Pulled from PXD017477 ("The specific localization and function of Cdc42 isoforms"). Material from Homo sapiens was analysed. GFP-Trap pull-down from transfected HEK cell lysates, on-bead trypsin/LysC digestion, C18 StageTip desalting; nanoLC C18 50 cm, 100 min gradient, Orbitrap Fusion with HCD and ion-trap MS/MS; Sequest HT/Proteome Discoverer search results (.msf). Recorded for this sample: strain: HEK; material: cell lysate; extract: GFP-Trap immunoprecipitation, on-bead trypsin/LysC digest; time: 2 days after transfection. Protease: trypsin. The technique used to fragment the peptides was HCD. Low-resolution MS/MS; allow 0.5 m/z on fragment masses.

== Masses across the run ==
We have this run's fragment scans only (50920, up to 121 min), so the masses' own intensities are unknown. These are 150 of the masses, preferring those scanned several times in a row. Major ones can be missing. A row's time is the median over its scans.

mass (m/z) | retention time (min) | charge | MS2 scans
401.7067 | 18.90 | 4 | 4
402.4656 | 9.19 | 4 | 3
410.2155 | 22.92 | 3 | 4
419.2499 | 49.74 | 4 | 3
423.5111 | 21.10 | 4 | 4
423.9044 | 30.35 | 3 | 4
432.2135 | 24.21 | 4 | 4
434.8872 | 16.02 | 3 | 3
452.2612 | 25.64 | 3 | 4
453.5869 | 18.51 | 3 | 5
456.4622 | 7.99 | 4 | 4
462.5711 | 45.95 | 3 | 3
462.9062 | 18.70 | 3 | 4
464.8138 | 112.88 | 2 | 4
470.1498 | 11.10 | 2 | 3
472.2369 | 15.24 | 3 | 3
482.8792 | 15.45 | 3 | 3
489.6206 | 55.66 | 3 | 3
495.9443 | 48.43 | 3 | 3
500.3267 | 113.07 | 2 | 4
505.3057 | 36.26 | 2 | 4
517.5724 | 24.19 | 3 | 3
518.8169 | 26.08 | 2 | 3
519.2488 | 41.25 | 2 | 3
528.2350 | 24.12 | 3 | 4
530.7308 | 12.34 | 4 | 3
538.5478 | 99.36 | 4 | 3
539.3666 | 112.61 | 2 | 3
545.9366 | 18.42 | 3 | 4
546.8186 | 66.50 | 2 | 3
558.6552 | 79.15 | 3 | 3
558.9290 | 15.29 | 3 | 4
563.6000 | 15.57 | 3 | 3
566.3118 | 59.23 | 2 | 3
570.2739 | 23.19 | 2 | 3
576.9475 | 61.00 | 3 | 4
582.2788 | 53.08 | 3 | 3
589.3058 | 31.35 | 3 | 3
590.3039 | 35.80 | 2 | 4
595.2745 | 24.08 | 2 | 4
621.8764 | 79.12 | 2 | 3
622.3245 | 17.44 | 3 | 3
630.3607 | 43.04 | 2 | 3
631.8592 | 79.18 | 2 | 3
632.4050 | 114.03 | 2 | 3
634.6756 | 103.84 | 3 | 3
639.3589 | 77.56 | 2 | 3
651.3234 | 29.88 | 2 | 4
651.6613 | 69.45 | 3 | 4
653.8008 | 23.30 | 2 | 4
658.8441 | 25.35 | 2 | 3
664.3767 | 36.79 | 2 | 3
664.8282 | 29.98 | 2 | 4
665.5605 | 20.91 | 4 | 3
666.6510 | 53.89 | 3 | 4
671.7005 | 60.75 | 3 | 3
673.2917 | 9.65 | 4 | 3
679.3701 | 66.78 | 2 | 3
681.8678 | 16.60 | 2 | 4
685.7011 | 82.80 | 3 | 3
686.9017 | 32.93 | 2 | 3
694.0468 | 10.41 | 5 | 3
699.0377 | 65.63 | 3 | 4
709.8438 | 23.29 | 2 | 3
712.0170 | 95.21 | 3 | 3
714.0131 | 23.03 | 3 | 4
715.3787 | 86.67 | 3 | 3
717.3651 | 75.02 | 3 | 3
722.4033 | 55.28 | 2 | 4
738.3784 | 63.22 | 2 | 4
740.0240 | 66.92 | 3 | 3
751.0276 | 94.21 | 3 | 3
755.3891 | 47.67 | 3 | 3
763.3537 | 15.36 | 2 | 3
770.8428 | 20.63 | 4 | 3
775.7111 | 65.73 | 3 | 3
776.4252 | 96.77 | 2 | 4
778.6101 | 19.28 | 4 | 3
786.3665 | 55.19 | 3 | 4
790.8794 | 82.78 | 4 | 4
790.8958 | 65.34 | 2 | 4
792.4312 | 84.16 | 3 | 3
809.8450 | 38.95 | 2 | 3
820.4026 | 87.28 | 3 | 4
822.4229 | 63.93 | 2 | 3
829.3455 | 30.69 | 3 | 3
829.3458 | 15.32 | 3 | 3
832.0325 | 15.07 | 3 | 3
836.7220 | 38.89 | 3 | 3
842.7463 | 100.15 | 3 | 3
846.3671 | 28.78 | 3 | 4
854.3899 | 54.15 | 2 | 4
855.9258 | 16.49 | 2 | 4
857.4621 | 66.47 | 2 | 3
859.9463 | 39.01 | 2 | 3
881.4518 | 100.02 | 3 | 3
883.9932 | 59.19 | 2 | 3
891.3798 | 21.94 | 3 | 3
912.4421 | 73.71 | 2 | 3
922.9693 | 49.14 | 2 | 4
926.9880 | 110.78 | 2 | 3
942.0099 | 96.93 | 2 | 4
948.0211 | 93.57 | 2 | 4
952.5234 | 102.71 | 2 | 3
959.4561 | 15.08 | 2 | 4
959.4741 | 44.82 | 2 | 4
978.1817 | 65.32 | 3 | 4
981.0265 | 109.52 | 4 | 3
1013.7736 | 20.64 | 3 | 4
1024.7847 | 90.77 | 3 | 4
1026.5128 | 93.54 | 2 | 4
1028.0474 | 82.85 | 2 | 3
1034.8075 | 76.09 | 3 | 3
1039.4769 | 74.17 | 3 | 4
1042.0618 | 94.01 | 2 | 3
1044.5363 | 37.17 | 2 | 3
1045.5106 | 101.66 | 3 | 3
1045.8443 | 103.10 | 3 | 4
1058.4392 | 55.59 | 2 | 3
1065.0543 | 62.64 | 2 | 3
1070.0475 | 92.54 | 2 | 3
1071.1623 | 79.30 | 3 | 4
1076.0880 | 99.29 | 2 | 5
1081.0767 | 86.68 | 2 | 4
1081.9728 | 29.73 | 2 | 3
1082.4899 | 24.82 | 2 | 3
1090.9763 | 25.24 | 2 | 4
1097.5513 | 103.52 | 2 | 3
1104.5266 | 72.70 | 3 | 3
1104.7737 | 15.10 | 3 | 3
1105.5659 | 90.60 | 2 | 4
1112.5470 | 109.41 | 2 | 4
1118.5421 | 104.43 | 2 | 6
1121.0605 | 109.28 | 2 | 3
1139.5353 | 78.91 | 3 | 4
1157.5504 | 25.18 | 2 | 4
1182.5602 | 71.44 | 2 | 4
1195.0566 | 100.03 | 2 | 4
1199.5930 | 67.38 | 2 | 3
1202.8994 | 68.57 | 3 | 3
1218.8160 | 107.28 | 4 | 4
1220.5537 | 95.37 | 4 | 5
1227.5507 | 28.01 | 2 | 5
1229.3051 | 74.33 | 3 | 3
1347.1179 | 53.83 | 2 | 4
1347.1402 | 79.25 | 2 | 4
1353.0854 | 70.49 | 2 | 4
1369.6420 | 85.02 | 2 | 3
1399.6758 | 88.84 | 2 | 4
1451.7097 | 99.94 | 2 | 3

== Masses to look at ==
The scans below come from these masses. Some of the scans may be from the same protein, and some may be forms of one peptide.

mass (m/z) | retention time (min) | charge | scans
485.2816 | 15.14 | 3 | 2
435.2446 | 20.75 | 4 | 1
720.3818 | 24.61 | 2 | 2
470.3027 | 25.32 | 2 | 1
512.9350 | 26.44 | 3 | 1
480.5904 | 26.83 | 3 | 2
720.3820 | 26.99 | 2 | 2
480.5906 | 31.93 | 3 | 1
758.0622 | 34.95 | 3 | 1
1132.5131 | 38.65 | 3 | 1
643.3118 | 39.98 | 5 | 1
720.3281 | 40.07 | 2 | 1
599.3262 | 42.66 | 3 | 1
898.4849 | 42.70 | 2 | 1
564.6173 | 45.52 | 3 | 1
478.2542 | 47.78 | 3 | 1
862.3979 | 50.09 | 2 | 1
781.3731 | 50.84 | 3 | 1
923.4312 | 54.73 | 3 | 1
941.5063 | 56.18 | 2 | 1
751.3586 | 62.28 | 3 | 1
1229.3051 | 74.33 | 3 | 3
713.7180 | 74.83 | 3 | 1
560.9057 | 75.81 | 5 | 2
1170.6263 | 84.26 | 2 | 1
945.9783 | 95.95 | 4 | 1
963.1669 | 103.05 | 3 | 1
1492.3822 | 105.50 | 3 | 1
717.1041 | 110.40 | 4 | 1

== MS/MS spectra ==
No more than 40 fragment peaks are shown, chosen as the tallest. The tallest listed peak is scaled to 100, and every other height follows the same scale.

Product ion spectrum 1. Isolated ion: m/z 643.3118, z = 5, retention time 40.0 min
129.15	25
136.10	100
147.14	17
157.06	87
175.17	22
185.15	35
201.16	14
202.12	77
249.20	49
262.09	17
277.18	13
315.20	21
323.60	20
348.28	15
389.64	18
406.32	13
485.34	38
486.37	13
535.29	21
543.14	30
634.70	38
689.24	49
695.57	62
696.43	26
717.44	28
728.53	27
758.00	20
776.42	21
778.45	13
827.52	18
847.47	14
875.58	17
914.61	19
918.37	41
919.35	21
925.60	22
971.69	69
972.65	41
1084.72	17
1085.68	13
First choice: ALYLQQRPEDETELHPTLNADDQECKR
Confidence in the match: 0.90
Close rivals: nothing close
Protein: Serine-protein kinase ATM (ATM, Q13315)
Fragment ions: 175.17 y1, 406.32 y3, 535.29 y4, 778.45 y6, 389.64 y6^2, 695.57 y12^2, 918.37 y23^3, 185.15 b2, 348.28 b3, 717.44 b6, 157.06 a2 or y1-18, 875.58 y22^3 or y7-18, 136.10 Imm-Y

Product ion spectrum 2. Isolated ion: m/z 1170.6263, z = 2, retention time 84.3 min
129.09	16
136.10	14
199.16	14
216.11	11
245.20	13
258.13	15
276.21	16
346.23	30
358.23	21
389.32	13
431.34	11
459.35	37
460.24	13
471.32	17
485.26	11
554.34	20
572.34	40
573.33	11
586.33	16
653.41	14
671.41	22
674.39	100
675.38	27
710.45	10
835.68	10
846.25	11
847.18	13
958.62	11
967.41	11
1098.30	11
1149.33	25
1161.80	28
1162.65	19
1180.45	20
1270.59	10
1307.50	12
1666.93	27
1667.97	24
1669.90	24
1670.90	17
First choice: TPFLLVGTQID[-18.0106]LRDDPSTIEK
Confidence in the match: 0.15
Close rivals: TPFLLVGTQIDLRDD[-18.0106]PSTIEK (0.10); TPFLLVGTQIDLRD[-18.0106]DPSTIEK (0.10); something unlisted (0.65)
Protein: Cell division control protein 42 homolog (CDC42, P60953), if the peptide is right
Fragment ions, taking the likeliest candidate: 276.21 y2, 389.32 y3, 674.39 y6, 1270.59 y11, 1669.90 y15, 835.68 y15^2, 199.16 b2, 346.23 b3, 459.35 b4, 572.34 b5, 671.41 b6, 1666.93 b15, 129.09 y1-18, 258.13 y2-18, 554.34 b5-18, 653.41 b6-18, 710.45 b7-18, 431.34 a4, 1161.80 parent-18^2, 460.24 b4 iso1, 573.33 b5 iso1, 675.38 y6 iso1, 1667.97 b15 iso1, 1670.90 y15 iso1

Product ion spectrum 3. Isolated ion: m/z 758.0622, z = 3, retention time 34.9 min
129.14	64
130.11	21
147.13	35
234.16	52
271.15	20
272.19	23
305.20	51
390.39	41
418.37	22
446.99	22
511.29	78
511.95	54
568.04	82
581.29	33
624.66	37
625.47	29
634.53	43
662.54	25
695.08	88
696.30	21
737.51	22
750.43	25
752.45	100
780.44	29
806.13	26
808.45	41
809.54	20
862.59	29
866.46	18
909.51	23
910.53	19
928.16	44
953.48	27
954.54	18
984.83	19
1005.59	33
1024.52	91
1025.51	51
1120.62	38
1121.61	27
First choice: RNPNVNLTDKDGNTALMIASK
Confidence in the match: 0.99
Close rivals: nothing close
Protein: Kinase D-interacting substrate of 220 kDa (KIDINS220, Q9ULH0)
Fragment ions: 147.13 y1, 234.16 y2, 305.20 y3, 418.37 y4, 1005.59 y10, 1120.62 y11, 624.66 y12^2, 953.48 y18^2, 271.15 b2, 581.29 b5, 808.45 b7, 909.51 b8, 1024.52 b9, 634.53 b11^2, 806.13 b15^2, 862.59 b16^2, 928.16 b17^2, 984.83 b18^2, 568.04 b10-18^2, 129.14 a1 or y1-18, 780.44 a7 or y15-18^2, 752.45 parent-18^3, 809.54 b7 iso1, 1025.51 b9 iso1, 1121.61 y11 iso1

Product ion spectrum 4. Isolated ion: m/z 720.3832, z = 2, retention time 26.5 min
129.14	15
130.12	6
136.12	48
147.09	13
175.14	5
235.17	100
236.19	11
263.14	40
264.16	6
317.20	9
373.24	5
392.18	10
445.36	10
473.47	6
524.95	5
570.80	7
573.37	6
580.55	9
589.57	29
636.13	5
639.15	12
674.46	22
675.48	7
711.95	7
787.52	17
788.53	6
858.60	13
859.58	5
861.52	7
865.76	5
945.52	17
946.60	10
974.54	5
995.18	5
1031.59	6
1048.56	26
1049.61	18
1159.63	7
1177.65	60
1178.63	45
First choice: YVECSALTQKGLK
Confidence in the match: 0.90
Close rivals: nothing close
Protein: Cell division control protein 42 homolog (CDC42, P60953) (or a close relative)
Fragment ions: 147.09 y1, 317.20 y3, 445.36 y4, 573.37 y5, 674.46 y6, 787.52 y7, 858.60 y8, 945.52 y9, 473.47 y9^2, 1048.56 y10, 524.95 y10^2, 1177.65 y11, 589.57 y11^2, 639.15 y12^2, 263.14 b2, 392.18 b3, 129.14 y1-18, 1031.59 y10-17, 1159.63 y11-18, 580.55 y11-18^2, 235.17 a2, 675.48 y6 iso1, 788.53 y7 iso1, 859.58 y8 iso1, 946.60 y9 iso1, 1049.61 y10 iso1, 1178.63 y11 iso1

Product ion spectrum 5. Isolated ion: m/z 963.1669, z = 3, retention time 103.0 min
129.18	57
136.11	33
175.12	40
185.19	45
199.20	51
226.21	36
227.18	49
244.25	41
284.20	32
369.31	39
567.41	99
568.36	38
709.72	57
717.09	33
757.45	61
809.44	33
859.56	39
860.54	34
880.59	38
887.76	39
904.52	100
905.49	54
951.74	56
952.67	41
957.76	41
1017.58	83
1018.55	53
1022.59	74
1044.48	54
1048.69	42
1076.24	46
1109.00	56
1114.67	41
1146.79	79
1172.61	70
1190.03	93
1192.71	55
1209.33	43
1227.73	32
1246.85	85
First choice: LALSEEDKEVIIDSTNIIFHCAATVR
Confidence in the match: 0.90
Close rivals: nothing close
Protein: Fatty acyl-CoA reductase 1 (FAR1, Q8WVX9)
Fragment ions: 175.12 y1, 757.45 y7, 904.52 y8, 1017.58 y9, 717.09 y13^2, 887.76 y16^2, 185.19 b2, 1114.67 b10, 1227.73 b11, 905.49 y8 iso1, 1018.55 y9 iso1

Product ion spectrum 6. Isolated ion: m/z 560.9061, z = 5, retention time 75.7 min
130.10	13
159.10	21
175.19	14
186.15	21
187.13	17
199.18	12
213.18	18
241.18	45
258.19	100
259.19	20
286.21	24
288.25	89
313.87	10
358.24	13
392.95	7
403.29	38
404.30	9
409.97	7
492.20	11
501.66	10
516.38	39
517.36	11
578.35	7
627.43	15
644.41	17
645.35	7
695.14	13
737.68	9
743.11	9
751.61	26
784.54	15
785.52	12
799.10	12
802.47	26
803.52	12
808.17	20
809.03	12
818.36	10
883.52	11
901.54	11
First choice: WVPEITHHCPKTPFLLVGTQIDLR
Confidence in the match: 0.90
Close rivals: nothing close
Protein: Cell division control protein 42 homolog (CDC42, P60953)
Fragment ions: 175.19 y1, 288.25 y2, 403.29 y3, 516.38 y4, 644.41 y5, 802.47 y7, 901.54 y8, 286.21 b2, 627.43 y5-17, 784.54 y7-18, 392.95 y7-18^2, 883.52 y8-18, 258.19 a2, 159.10 Imm-W, 404.30 y3 iso1, 517.36 y4 iso1, 645.35 y5 iso1, 803.52 y7 iso1

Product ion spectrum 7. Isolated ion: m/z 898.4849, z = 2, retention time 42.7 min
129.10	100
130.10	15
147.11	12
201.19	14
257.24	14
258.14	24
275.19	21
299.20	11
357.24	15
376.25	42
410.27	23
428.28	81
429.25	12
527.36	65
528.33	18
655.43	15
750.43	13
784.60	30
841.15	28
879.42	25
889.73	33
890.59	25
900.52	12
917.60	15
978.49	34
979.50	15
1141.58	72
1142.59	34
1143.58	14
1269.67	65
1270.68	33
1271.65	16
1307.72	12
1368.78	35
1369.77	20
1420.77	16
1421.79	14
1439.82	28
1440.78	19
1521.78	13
First choice: DLKAVKYVECSALTQK
Confidence in the match: 0.90
Close rivals: nothing close
Protein: Cell division control protein 42 homolog (CDC42, P60953)
Fragment ions: 147.11 y1, 275.19 y2, 376.25 y3, 750.43 y7, 879.42 y8, 978.49 y9, 1141.58 y10, 1269.67 y11, 1368.78 y12, 1439.82 y13, 784.60 y14^2, 841.15 y15^2, 357.24 b3, 428.28 b4, 527.36 b5, 655.43 b6, 917.60 b8, 1307.72 b12, 1420.77 b13, 1521.78 b14, 129.10 y1-18, 257.24 y2-18, 258.14 y2-17, 410.27 b4-18, 900.52 b8-17, 201.19 a2, 889.73 parent-18^2, 429.25 b4 iso1, 528.33 b5 iso1, 979.50 y9 iso1, 1142.59 y10 iso1, 1270.68 y11 iso1, 1369.77 y12 iso1, 1440.78 y13 iso1

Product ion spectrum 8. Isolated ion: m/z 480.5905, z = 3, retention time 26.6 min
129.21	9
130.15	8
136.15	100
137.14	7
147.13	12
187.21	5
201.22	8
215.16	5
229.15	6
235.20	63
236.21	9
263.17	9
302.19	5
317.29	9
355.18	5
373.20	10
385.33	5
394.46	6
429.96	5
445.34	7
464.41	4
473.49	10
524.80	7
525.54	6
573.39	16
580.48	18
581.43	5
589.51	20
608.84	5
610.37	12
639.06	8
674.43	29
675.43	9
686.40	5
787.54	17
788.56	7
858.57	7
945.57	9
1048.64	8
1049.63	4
Same neutral mass as scan 4, at another charge and at about the same time. Recurring here: scan 4's y7, y8, y9, y9^2, y10, y10^2, y11^2 and y12^2.
First choice: YVECSALTQKGLK
Confidence in the match: 0.90
Close rivals: nothing close
Protein: Cell division control protein 42 homolog (CDC42, P60953) (or a close relative)
Fragment ions: 147.13 y1, 317.29 y3, 445.34 y4, 573.39 y5, 674.43 y6, 787.54 y7, 394.46 y7^2, 858.57 y8, 429.96 y8^2, 945.57 y9, 473.49 y9^2, 1048.64 y10, 524.80 y10^2, 589.51 y11^2, 639.06 y12^2, 263.17 b2, 129.21 y1-18, 385.33 y7-18^2, 464.41 y9-18^2, 580.48 y11-18^2, 235.20 a2, 136.15 Imm-Y, 675.43 y6 iso1, 788.56 y7 iso1, 1049.63 y10 iso1

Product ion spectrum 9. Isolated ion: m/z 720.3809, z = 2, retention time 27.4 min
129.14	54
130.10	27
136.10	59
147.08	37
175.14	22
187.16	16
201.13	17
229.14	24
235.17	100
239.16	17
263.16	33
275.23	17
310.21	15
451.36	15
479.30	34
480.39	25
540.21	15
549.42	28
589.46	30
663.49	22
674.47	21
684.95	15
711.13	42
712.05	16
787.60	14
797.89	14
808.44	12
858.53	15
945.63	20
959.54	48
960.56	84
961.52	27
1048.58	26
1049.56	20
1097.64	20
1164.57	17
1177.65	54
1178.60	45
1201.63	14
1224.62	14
The same neutral mass as scan 8, at another charge. Shared peaks include scan 8's b2, y1, y6, y7, y8, y9, y10 and y11^2.
First choice: YVECSALTQKGLK
Confidence in the match: 0.90
Close rivals: nothing close
Protein: Cell division control protein 42 homolog (CDC42, P60953) (or a close relative)
Fragment ions: 147.08 y1, 674.47 y6, 787.60 y7, 858.53 y8, 945.63 y9, 1048.58 y10, 1177.65 y11, 589.46 y11^2, 263.16 b2, 129.14 y1-18, 235.17 a2, 711.13 parent-18^2, 1049.56 y10 iso1, 1178.60 y11 iso1

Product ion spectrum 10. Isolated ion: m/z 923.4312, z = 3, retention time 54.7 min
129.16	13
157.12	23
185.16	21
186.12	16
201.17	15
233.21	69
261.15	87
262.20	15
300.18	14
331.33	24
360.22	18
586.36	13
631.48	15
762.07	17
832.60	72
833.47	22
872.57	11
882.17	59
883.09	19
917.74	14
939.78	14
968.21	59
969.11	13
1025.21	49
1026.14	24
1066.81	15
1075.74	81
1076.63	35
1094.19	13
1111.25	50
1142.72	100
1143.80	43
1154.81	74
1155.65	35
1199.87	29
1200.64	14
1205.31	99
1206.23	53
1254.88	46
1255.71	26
First choice: FLVTSATNGDVPCSDTTGIQEDADRR
Confidence in the match: 0.90
Close rivals: nothing close
Protein: Kinase D-interacting substrate of 220 kDa (KIDINS220, Q9ULH0)
Fragment ions: 331.33 y2, 631.48 y11^2, 832.60 y15^2, 882.17 y16^2, 939.78 y17^2, 968.21 y18^2, 1025.21 y19^2, 1075.74 y20^2, 1111.25 y21^2, 1154.81 y22^2, 1205.31 y23^2, 1254.88 y24^2, 261.15 b2, 360.22 b3, 157.12 y1-18, 233.21 a2, 1066.81 y20-18^2 or y20-17^2, 917.74 parent-18^3

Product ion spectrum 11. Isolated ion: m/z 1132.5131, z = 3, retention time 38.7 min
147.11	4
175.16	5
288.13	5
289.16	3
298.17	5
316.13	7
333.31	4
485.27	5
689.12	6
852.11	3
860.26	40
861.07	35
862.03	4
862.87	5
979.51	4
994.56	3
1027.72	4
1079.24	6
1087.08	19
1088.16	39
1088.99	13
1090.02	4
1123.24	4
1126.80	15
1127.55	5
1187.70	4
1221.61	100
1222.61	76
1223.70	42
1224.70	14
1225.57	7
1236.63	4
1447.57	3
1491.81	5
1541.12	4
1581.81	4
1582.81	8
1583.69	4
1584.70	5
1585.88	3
First choice: no reliable match

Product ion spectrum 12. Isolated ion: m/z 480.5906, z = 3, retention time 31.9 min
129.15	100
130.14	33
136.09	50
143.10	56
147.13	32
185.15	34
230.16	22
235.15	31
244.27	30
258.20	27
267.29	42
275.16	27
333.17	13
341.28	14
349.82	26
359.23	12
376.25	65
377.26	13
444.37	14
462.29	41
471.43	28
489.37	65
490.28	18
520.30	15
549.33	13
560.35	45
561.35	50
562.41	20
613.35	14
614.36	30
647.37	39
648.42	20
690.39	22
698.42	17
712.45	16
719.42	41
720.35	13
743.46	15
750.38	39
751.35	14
Relative to scan 7, the neutral mass is about 356.21 Da lighter. Shared peaks include scan 7's y1, y2, y3 and y7. Shifted by that mass: scan 7's b8 to 561.35 (b5 here).
First choice: AVKYVECSALTQK
Confidence in the match: 0.90
Close rivals: nothing close
Protein: Cell division control protein 42 homolog (CDC42, P60953)
Fragment ions: 147.13 y1, 275.16 y2, 376.25 y3, 489.37 y4, 560.35 y5, 750.38 y7, 462.29 b4, 561.35 b5, 690.39 b6, 129.15 y1-18, 258.20 y2-17, 359.23 y3-17, 444.37 b4-18, 143.10 a2, 647.37 y6 or b12^2, 136.09 Imm-Y, 377.26 y3 iso1, 490.28 y4 iso1, 562.41 b5 iso1, 751.35 y7 iso1

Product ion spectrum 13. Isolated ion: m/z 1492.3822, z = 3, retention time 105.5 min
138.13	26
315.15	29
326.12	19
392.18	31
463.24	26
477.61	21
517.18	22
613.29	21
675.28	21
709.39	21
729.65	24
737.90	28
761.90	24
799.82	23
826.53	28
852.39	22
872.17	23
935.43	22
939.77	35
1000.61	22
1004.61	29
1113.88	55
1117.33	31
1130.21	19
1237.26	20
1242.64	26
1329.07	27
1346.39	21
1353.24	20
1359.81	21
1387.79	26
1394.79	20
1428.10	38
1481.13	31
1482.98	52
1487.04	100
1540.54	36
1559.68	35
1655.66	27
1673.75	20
First choice: FMLVLASNQPEQFDWAINDRINEMVHFDLPGQEERER via the M+1 peak
Confidence in the match: 0.40
Close rivals: FMLVLASNQPEQFDWAINDRIN[+0.9840]EMVHFDLPGQEERER (0.05); FMLVLASNQPEQFDWAIN[+0.9840]DRINEMVHFDLPGQEERER (0.05); something unlisted (0.50)
Protein: ATPase family AAA domain-containing protein 3A (ATAD3A, Q9NVI7), if the peptide is right
Fragment ions, taking the likeliest candidate: 1000.61 y8, 1113.88 y9, 872.17 y14^2, 1242.64 y20^2, 1428.10 y23^2, 1329.07 y33^3, 392.18 b3, 675.28 b6, 1004.61 b9, 939.77 b16^2, 463.24 a4

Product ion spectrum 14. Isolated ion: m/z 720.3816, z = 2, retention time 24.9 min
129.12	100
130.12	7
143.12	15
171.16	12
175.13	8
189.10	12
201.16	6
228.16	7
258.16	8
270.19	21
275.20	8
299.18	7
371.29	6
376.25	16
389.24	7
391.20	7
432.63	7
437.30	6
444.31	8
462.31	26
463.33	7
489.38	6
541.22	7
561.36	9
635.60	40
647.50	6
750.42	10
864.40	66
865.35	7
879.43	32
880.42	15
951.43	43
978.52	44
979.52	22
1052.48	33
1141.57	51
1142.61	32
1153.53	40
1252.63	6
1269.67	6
Same neutral mass as scan 12, at another charge, but 7 min earlier. The peaks in common include that scan's b4, b5, y2, y3, y4 and y7.
First choice: AVKYVECSALTQK
Confidence in the match: 0.90
Close rivals: nothing close
Protein: Cell division control protein 42 homolog (CDC42, P60953)
Fragment ions: 275.20 y2, 376.25 y3, 489.38 y4, 750.42 y7, 879.43 y8, 978.52 y9, 1141.57 y10, 1269.67 y11, 635.60 y11^2, 171.16 b2, 299.18 b3, 462.31 b4, 561.36 b5, 951.43 b9, 129.12 y1-18, 258.16 y2-17, 1252.63 y11-17, 444.31 b4-18, 143.12 a2, 463.33 b4 iso1, 979.52 y9 iso1, 1142.61 y10 iso1

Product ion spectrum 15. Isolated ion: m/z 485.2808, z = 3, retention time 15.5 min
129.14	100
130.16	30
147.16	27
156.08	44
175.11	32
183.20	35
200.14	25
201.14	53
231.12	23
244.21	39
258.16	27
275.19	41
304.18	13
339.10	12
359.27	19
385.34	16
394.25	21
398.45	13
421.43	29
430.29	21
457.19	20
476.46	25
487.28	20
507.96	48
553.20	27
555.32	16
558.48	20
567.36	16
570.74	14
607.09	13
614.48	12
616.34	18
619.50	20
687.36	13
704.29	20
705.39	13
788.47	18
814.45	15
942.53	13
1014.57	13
First choice: KPITPETAEKLAR
Confidence in the match: 0.90
Close rivals: nothing close
Protein: Cell division control protein 42 homolog (CDC42, P60953)
Fragment ions: 175.11 y1, 359.27 y3, 487.28 y4, 244.21 y4^2, 616.34 y5, 687.36 y6, 788.47 y7, 1014.57 y9, 507.96 y9^2, 558.48 y10^2, 339.10 b3 or y9^3

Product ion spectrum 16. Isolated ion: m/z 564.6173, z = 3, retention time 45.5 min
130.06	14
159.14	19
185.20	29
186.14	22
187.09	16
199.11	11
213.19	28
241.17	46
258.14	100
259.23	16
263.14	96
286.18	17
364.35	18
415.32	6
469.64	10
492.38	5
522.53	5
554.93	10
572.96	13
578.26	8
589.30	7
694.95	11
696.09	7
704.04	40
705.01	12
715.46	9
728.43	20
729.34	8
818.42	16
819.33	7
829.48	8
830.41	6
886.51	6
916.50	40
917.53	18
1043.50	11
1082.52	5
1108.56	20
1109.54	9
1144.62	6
First choice: WVPEITHHCPKTPF
Confidence in the match: 0.90
Close rivals: nothing close
Protein: Cell division control protein 42 homolog (CDC42, P60953)
Fragment ions: 263.14 y2, 364.35 y3, 492.38 y4, 589.30 y5, 829.48 y7, 415.32 y7^2, 704.04 y12^2, 469.64 y12^3, 286.18 b2, 715.46 b12^2, 694.95 y12-18^2, 258.14 a2, 159.14 Imm-W

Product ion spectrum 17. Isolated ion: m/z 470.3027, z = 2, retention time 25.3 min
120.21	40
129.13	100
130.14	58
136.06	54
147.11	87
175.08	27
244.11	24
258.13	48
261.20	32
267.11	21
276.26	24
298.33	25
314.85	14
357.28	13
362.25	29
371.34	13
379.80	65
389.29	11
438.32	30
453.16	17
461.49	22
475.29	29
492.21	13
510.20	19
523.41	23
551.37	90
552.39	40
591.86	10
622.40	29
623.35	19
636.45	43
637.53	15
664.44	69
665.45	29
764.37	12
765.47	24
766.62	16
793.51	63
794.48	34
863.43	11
First choice: RLPALLEK
Confidence in the match: 0.80
Close rivals: KFIYKIK (0.15)
Fragment ions, taking the likeliest candidate: 147.11 y1, 276.26 y2, 389.29 y3, 438.32 b4, 551.37 b5, 664.44 b6, 793.51 b7, 258.13 y2-18, 129.13 a1, 523.41 a5, 765.47 y7-18 or a7, 461.49 parent-18^2, 552.39 b5 iso1, 665.45 b6 iso1, 794.48 b7 iso1

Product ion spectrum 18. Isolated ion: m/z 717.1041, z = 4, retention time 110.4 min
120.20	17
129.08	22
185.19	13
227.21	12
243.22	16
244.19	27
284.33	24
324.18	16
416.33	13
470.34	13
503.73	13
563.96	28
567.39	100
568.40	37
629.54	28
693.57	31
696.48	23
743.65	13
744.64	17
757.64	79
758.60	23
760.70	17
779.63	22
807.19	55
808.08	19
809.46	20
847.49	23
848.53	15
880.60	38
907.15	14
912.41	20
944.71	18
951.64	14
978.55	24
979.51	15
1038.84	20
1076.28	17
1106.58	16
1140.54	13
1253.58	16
First choice: GRDDLRQDAVMQQVFQMCNTLLQR
Confidence in the match: 0.90
Close rivals: nothing close
Protein: Serine-protein kinase ATM (ATM, Q13315)
Fragment ions: 416.33 y3, 744.64 y6, 847.49 y7, 978.55 y8, 1106.58 y9, 1253.58 y10, 563.96 b10^2, 629.54 b11^2, 693.57 b12^2, 757.64 b13^2, 807.19 b14^2, 880.60 b15^2, 944.71 b16^2, 696.48 b6-17, 120.20 Imm-F, 848.53 y7 iso1, 979.51 y8 iso1

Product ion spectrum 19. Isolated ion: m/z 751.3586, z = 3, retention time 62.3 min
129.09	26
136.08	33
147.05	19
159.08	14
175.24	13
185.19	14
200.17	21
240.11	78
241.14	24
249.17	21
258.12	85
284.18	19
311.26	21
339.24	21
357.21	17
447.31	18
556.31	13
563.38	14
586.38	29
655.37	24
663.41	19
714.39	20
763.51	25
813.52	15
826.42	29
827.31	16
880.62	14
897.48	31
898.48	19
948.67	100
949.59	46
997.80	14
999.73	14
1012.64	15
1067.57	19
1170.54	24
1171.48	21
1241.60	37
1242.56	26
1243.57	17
First choice: EQVPSLGSNVACGLAYTDYHK
Confidence in the match: 0.90
Close rivals: nothing close
Protein: 2-hydroxyacyl-CoA lyase 2 (ILVBL, A1L0T0)
Fragment ions: 147.05 y1, 284.18 y2, 447.31 y3, 663.41 y5, 826.42 y6, 897.48 y7, 1067.57 y9, 1170.54 y10, 1241.60 y11, 948.67 y18^2, 258.12 b2, 357.21 b3, 129.09 y1-18, 240.11 b2-18, 339.24 b3-18, 136.08 Imm-Y, 827.31 y6 iso1, 898.48 y7 iso1, 1171.48 y10 iso1

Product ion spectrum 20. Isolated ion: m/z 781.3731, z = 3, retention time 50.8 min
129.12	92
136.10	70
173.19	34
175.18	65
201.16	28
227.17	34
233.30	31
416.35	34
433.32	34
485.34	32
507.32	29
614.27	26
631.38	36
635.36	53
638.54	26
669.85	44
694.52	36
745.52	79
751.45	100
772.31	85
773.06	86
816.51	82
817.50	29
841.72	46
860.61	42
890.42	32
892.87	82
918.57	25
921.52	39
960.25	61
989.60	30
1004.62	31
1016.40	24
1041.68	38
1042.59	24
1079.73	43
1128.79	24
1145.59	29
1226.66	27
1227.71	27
First choice: not identified

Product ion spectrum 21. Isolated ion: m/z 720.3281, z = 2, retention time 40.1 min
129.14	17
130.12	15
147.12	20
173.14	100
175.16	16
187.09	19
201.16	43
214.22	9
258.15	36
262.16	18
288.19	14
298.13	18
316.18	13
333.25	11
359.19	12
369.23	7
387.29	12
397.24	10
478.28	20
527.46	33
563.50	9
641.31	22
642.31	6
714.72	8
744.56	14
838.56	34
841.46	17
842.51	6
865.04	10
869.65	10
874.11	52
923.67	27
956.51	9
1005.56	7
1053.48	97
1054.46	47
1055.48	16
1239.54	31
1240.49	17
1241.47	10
First choice: SIGEPDSLYGCGGGK
Confidence in the match: 0.90
Close rivals: nothing close
Protein: Serine-protein kinase ATM (ATM, Q13315)
Fragment ions: 147.12 y1, 478.28 y6, 641.31 y7, 841.46 y9, 956.51 y10, 1053.48 y11, 527.46 y11^2, 1239.54 y13, 201.16 b2, 258.15 b3, 387.29 b4, 129.14 y1-18, 187.09 y2-17, 369.23 b4-18, 173.14 a2, 359.19 a4, 642.31 y7 iso1, 842.51 y9 iso1, 1054.46 y11 iso1, 1240.49 y13 iso1

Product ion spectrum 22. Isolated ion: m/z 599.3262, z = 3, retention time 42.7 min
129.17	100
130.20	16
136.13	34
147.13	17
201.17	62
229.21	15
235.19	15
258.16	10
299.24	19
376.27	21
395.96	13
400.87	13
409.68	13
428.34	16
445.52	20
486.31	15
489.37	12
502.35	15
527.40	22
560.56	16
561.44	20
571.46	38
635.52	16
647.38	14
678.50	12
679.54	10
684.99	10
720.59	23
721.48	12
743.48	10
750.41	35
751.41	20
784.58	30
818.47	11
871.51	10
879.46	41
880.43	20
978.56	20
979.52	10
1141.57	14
Same neutral mass as scan 7, in a different charge state and at about the same time. The peaks in common include that scan's b5, y1, y3, y7, y8, y9, y10 and y14^2.
First choice: DLKAVKYVECSALTQK
Confidence in the match: 0.90
Close rivals: nothing close
Protein: Cell division control protein 42 homolog (CDC42, P60953)
Fragment ions: 147.13 y1, 376.27 y3, 489.37 y4, 647.38 y6, 750.41 y7, 879.46 y8, 978.56 y9, 1141.57 y10, 571.46 y10^2, 635.52 y11^2, 684.99 y12^2, 720.59 y13^2, 784.58 y14^2, 561.44 y15^3, 229.21 b2, 428.34 b4, 527.40 b5, 818.47 b7, 129.17 y1-18, 258.16 y2-17, 201.17 a2, 136.13 Imm-Y, 751.41 y7 iso1, 880.43 y8 iso1, 979.52 y9 iso1

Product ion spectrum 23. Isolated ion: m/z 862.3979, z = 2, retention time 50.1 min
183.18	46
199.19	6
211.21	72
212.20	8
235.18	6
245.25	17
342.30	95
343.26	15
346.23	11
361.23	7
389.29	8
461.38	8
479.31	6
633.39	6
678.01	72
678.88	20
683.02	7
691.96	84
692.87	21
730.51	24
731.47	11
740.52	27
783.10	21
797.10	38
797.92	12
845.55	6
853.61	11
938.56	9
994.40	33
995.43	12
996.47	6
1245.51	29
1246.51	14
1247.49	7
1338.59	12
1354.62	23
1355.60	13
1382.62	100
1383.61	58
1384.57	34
First choice: M[+15.9949]S[-18.0106]CGGGRPFCPPGHPLL
Confidence in the match: 0.30
Close rivals: something unlisted (0.70)
Protein: ATPase family AAA domain-containing protein 3B (ATAD3B, Q5T9A4), if the peptide is right
Fragment ions: 245.25 y2, 342.30 y3, 479.31 y4, 633.39 y6, 730.51 y7, 994.40 b10, 1245.51 b13, 1382.62 b14, 691.96 b14^2, 740.52 b15^2, 797.10 b16^2, 461.38 y4-18, 199.19 b2-18, 683.02 b14-18^2, 1354.62 a14, 853.61 parent-18^2, 731.47 y7 iso1, 995.43 b10 iso1, 1246.51 b13 iso1, 1383.61 b14 iso1

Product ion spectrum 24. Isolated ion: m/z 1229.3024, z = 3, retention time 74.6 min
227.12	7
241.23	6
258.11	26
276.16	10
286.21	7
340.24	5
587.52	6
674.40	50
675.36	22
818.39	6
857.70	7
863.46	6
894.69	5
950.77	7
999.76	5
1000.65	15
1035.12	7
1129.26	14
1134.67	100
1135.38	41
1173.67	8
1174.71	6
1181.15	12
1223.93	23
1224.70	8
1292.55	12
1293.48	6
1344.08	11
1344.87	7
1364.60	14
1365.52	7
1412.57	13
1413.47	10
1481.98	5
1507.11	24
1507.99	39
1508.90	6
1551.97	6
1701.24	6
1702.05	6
Compared with scan 16, the neutral mass is about 1994.06 Da heavier. Shared peaks include that scan's b2. Shifted by that mass, divided by the ion's charge: that scan's y7^2 to 1412.57 (y25^2 here), y12^2 to 1701.24 (y30^2 here).
First choice: WVPEITHHCPKTPFLLVGTQIDLRDDPSTIEK
Confidence in the match: 0.90
Close rivals: nothing close
Protein: Cell division control protein 42 homolog (CDC42, P60953)
Fragment ions: 276.16 y2, 674.40 y6, 1173.67 y10, 587.52 y10^2, 1129.26 y20^2, 1292.55 y23^2, 1344.08 y24^2, 1412.57 y25^2, 1701.24 y30^2, 286.21 b2, 863.46 b7, 1000.65 b8, 1507.11 b26^2, 258.11 a2 or y2-18, 675.36 y6 iso1, 1174.71 y10 iso1

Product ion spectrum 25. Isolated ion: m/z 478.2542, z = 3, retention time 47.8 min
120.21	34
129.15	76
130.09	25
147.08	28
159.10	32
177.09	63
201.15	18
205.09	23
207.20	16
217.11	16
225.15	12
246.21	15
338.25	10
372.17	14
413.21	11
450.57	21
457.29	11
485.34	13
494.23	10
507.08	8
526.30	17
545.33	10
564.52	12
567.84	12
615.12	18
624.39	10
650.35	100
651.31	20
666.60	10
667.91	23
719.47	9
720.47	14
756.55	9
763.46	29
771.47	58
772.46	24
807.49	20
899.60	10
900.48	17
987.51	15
First choice: TCTDIKPEWLVK
Confidence in the match: 0.90
Close rivals: nothing close
Protein: ATP-dependent RNA helicase DHX15 (DHX15, O43143)
Fragment ions: 147.08 y1, 246.21 y2, 545.33 y4, 771.47 y6, 899.60 y7, 450.57 y7^2, 507.08 y8^2, 564.52 y9^2, 615.12 y10^2, 666.60 y11^2, 205.09 b2, 129.15 y1-18, 177.09 a2, 159.10 Imm-W, 772.46 y6 iso1

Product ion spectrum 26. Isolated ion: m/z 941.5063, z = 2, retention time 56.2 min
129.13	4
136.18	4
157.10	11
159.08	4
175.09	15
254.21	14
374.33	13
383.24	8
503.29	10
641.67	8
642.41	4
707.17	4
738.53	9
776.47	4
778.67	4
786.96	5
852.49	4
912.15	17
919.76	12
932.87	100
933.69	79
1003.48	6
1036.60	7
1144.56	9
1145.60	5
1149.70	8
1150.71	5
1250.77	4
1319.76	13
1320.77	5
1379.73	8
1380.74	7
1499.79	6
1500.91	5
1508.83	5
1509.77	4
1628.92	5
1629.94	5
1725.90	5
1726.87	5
First choice: HLDLEKNWMLVEKAR
Confidence in the match: 0.90
Close rivals: nothing close
Protein: Adenosine kinase (ADK, P55263)
Fragment ions: 175.09 y1, 374.33 y3, 503.29 y4, 1036.60 b8, 1379.73 b11, 1508.83 b12, 157.10 y1-18, 1499.79 y12-17, 1149.70 b9-18, 932.87 parent-18^2, 159.08 Imm-W, 1380.74 b11 iso1, 1500.91 y12-17 iso1, 1509.77 b12 iso1

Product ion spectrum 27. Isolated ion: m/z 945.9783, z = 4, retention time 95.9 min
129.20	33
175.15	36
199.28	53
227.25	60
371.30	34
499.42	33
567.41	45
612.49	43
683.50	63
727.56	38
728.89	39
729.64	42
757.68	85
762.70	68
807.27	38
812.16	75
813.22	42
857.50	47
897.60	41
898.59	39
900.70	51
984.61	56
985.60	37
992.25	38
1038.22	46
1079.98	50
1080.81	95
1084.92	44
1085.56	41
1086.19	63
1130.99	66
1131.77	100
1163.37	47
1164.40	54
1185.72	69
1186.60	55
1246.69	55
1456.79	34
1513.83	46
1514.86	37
First choice: MAINHTGEKEVLEAVGSCLGEVGPIDFSTIAIQHSK
Confidence in the match: 0.90
Close rivals: nothing close
Protein: Serine-protein kinase ATM (ATM, Q13315)
Fragment ions: 371.30 y3, 499.42 y4, 612.49 y5, 683.50 y6, 897.60 y8, 984.61 y9, 1131.77 y10, 1246.69 y11, 1456.79 y13, 1513.83 y14, 757.68 y14^2, 807.27 y15^2, 1079.98 y21^2, 567.41 b5, 762.70 b14^2, 812.16 b15^2, 992.25 b19^2, 1163.37 b23^2, 129.20 y1-18, 175.15 a2, 985.60 y9 iso1, 1514.86 y14 iso1

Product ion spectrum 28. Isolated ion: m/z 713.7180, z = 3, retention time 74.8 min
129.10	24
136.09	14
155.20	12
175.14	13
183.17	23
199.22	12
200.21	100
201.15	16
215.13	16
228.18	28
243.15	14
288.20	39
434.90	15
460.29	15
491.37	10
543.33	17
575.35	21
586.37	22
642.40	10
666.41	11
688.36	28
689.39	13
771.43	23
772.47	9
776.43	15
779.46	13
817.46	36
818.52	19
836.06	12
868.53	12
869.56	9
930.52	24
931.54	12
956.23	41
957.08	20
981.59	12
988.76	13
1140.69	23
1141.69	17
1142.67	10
First choice: NIPTTKDVEPLLEIDGDIR via the M+1 peak
Confidence in the match: 0.99
Close rivals: nothing close
Protein: Kinase D-interacting substrate of 220 kDa (KIDINS220, Q9ULH0)
Fragment ions: 175.14 y1, 288.20 y2, 460.29 y4, 575.35 y5, 688.36 y6, 817.46 y7, 930.52 y8, 1140.69 y10, 956.23 y17^2, 228.18 b2, 868.53 b16^2, 200.21 a2, 689.39 y6 iso1, 818.52 y7 iso1, 931.54 y8 iso1, 1141.69 y10 iso1

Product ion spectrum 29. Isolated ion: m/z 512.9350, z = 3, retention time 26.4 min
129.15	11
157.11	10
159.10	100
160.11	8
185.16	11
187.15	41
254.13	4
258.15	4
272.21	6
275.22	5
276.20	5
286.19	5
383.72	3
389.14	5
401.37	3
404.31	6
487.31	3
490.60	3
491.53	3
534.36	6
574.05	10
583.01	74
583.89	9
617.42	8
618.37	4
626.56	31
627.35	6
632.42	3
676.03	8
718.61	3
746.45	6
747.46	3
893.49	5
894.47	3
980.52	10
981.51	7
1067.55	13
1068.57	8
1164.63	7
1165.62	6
First choice: SVVSPSSFENVKEK
Confidence in the match: 0.99
Close rivals: nothing close
Protein: Cell division control protein 42 homolog (CDC42, P60953)
Fragment ions: 404.31 y3, 617.42 y5, 746.45 y6, 893.49 y7, 980.52 y8, 1067.55 y9, 534.36 y9^2, 1164.63 y10, 583.01 y10^2, 626.56 y11^2, 676.03 y12^2, 187.15 b2, 286.19 b3, 129.15 y1-18, 574.05 y10-18^2, 159.10 a2, 618.37 y5 iso1, 747.46 y6 iso1, 894.47 y7 iso1, 981.51 y8 iso1, 1068.57 y9 iso1, 1165.62 y10 iso1

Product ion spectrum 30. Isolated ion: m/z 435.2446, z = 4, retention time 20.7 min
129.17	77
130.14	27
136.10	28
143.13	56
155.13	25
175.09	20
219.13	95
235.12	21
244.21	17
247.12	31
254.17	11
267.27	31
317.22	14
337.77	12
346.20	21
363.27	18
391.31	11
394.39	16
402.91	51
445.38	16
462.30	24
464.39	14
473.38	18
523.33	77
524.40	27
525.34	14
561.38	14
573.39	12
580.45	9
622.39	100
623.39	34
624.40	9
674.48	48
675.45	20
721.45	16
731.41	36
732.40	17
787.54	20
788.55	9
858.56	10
Against scan 4, this peptide measures about 298.20 Da heavier. Recurring here: scan 4's y3, y4, y5, y6, y7, y8 and y9^2. Moved by the same mass: that scan's b2 to 561.38 (b5 here).
First choice: AVKYVECSALTQKGLK
Confidence in the match: 0.90
Close rivals: nothing close
Protein: Cell division control protein 42 homolog (CDC42, P60953)
Fragment ions: 317.22 y3, 445.38 y4, 573.39 y5, 674.48 y6, 337.77 y6^2, 787.54 y7, 394.39 y7^2, 858.56 y8, 473.38 y9^2, 523.33 y14^3, 462.30 b4, 561.38 b5, 129.17 y1-18, 580.45 y11-18^2, 143.13 a2, 136.10 Imm-Y, 675.45 y6 iso1, 788.55 y7 iso1

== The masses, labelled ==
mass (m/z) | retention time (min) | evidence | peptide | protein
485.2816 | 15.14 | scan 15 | KPITPETAEKLAR | CDC42
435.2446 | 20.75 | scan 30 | AVKYVECSALTQKGLK | CDC42
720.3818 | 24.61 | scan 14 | AVKYVECSALTQK | CDC42
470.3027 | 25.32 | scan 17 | RLPALLEK (uncertain) | -
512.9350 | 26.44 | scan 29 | SVVSPSSFENVKEK | CDC42
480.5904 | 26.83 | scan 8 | YVECSALTQKGLK | CDC42 (or a close relative)
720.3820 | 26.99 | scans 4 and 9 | YVECSALTQKGLK | CDC42 (or a close relative)
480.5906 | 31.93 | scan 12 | AVKYVECSALTQK | CDC42
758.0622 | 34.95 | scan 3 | RNPNVNLTDKDGNTALMIASK | KIDINS220
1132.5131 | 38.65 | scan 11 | unassigned | -
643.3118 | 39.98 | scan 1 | ALYLQQRPEDETELHPTLNADDQECKR | ATM
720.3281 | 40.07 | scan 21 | SIGEPDSLYGCGGGK | ATM
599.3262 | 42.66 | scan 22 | DLKAVKYVECSALTQK | CDC42
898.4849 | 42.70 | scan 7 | DLKAVKYVECSALTQK | CDC42
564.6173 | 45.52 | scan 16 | WVPEITHHCPKTPF | CDC42
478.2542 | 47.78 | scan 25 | TCTDIKPEWLVK | DHX15
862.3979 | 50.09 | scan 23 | M[+15.9949]S[-18.0106]CGGGRPFCPPGHPLL (only a guess) | ATAD3B, if the peptide is right
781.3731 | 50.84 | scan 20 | unassigned | -
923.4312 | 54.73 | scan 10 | FLVTSATNGDVPCSDTTGIQEDADRR | KIDINS220
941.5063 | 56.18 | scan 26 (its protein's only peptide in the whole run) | HLDLEKNWMLVEKAR | ADK (rests on one peptide)
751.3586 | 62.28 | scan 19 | EQVPSLGSNVACGLAYTDYHK | ILVBL
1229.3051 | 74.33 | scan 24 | WVPEITHHCPKTPFLLVGTQIDLRDDPSTIEK | CDC42
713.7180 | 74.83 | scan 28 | NIPTTKDVEPLLEIDGDIR via the M+1 peak | KIDINS220
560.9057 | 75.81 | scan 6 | WVPEITHHCPKTPFLLVGTQIDLR | CDC42
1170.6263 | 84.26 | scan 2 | TPFLLVGTQID[-18.0106]LRDDPSTIEK (only a guess) | CDC42, if the peptide is right
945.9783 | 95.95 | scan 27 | MAINHTGEKEVLEAVGSCLGEVGPIDFSTIAIQHSK | ATM
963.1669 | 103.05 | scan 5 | LALSEEDKEVIIDSTNIIFHCAATVR | FAR1
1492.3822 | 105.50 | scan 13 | FMLVLASNQPEQFDWAINDRINEMVHFDLPGQEERER via the M+1 peak (only a guess) | ATAD3A, if the peptide is right
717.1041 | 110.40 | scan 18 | GRDDLRQDAVMQQVFQMCNTLLQR | ATM

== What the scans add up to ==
- Scans 1, 18, 21 and 27: 4 peptides of Serine-protein kinase ATM (ATM, Q13315). These scans cover residues 1657-1692, 2011-2025, 2718-2741 and 2967-2993 of its 3056 residues.
- Scans 3, 10 and 28: 3 peptides of Kinase D-interacting substrate of 220 kDa (KIDINS220, Q9ULH0). These scans cover residues 225-245, 855-880 and 1008-1026 of its 1771 residues.
- Scans 4, 6, 7, 8, 9, 12, 14, 15, 16, 22, 24, 29 and 30: 9 peptides of Cell division control protein 42 homolog (CDC42, P60953). These scans cover residues 83-128 and 135-166 of its 191 residues. 1 of the peptides could also come from a close relative. Scan 2 may belong here too.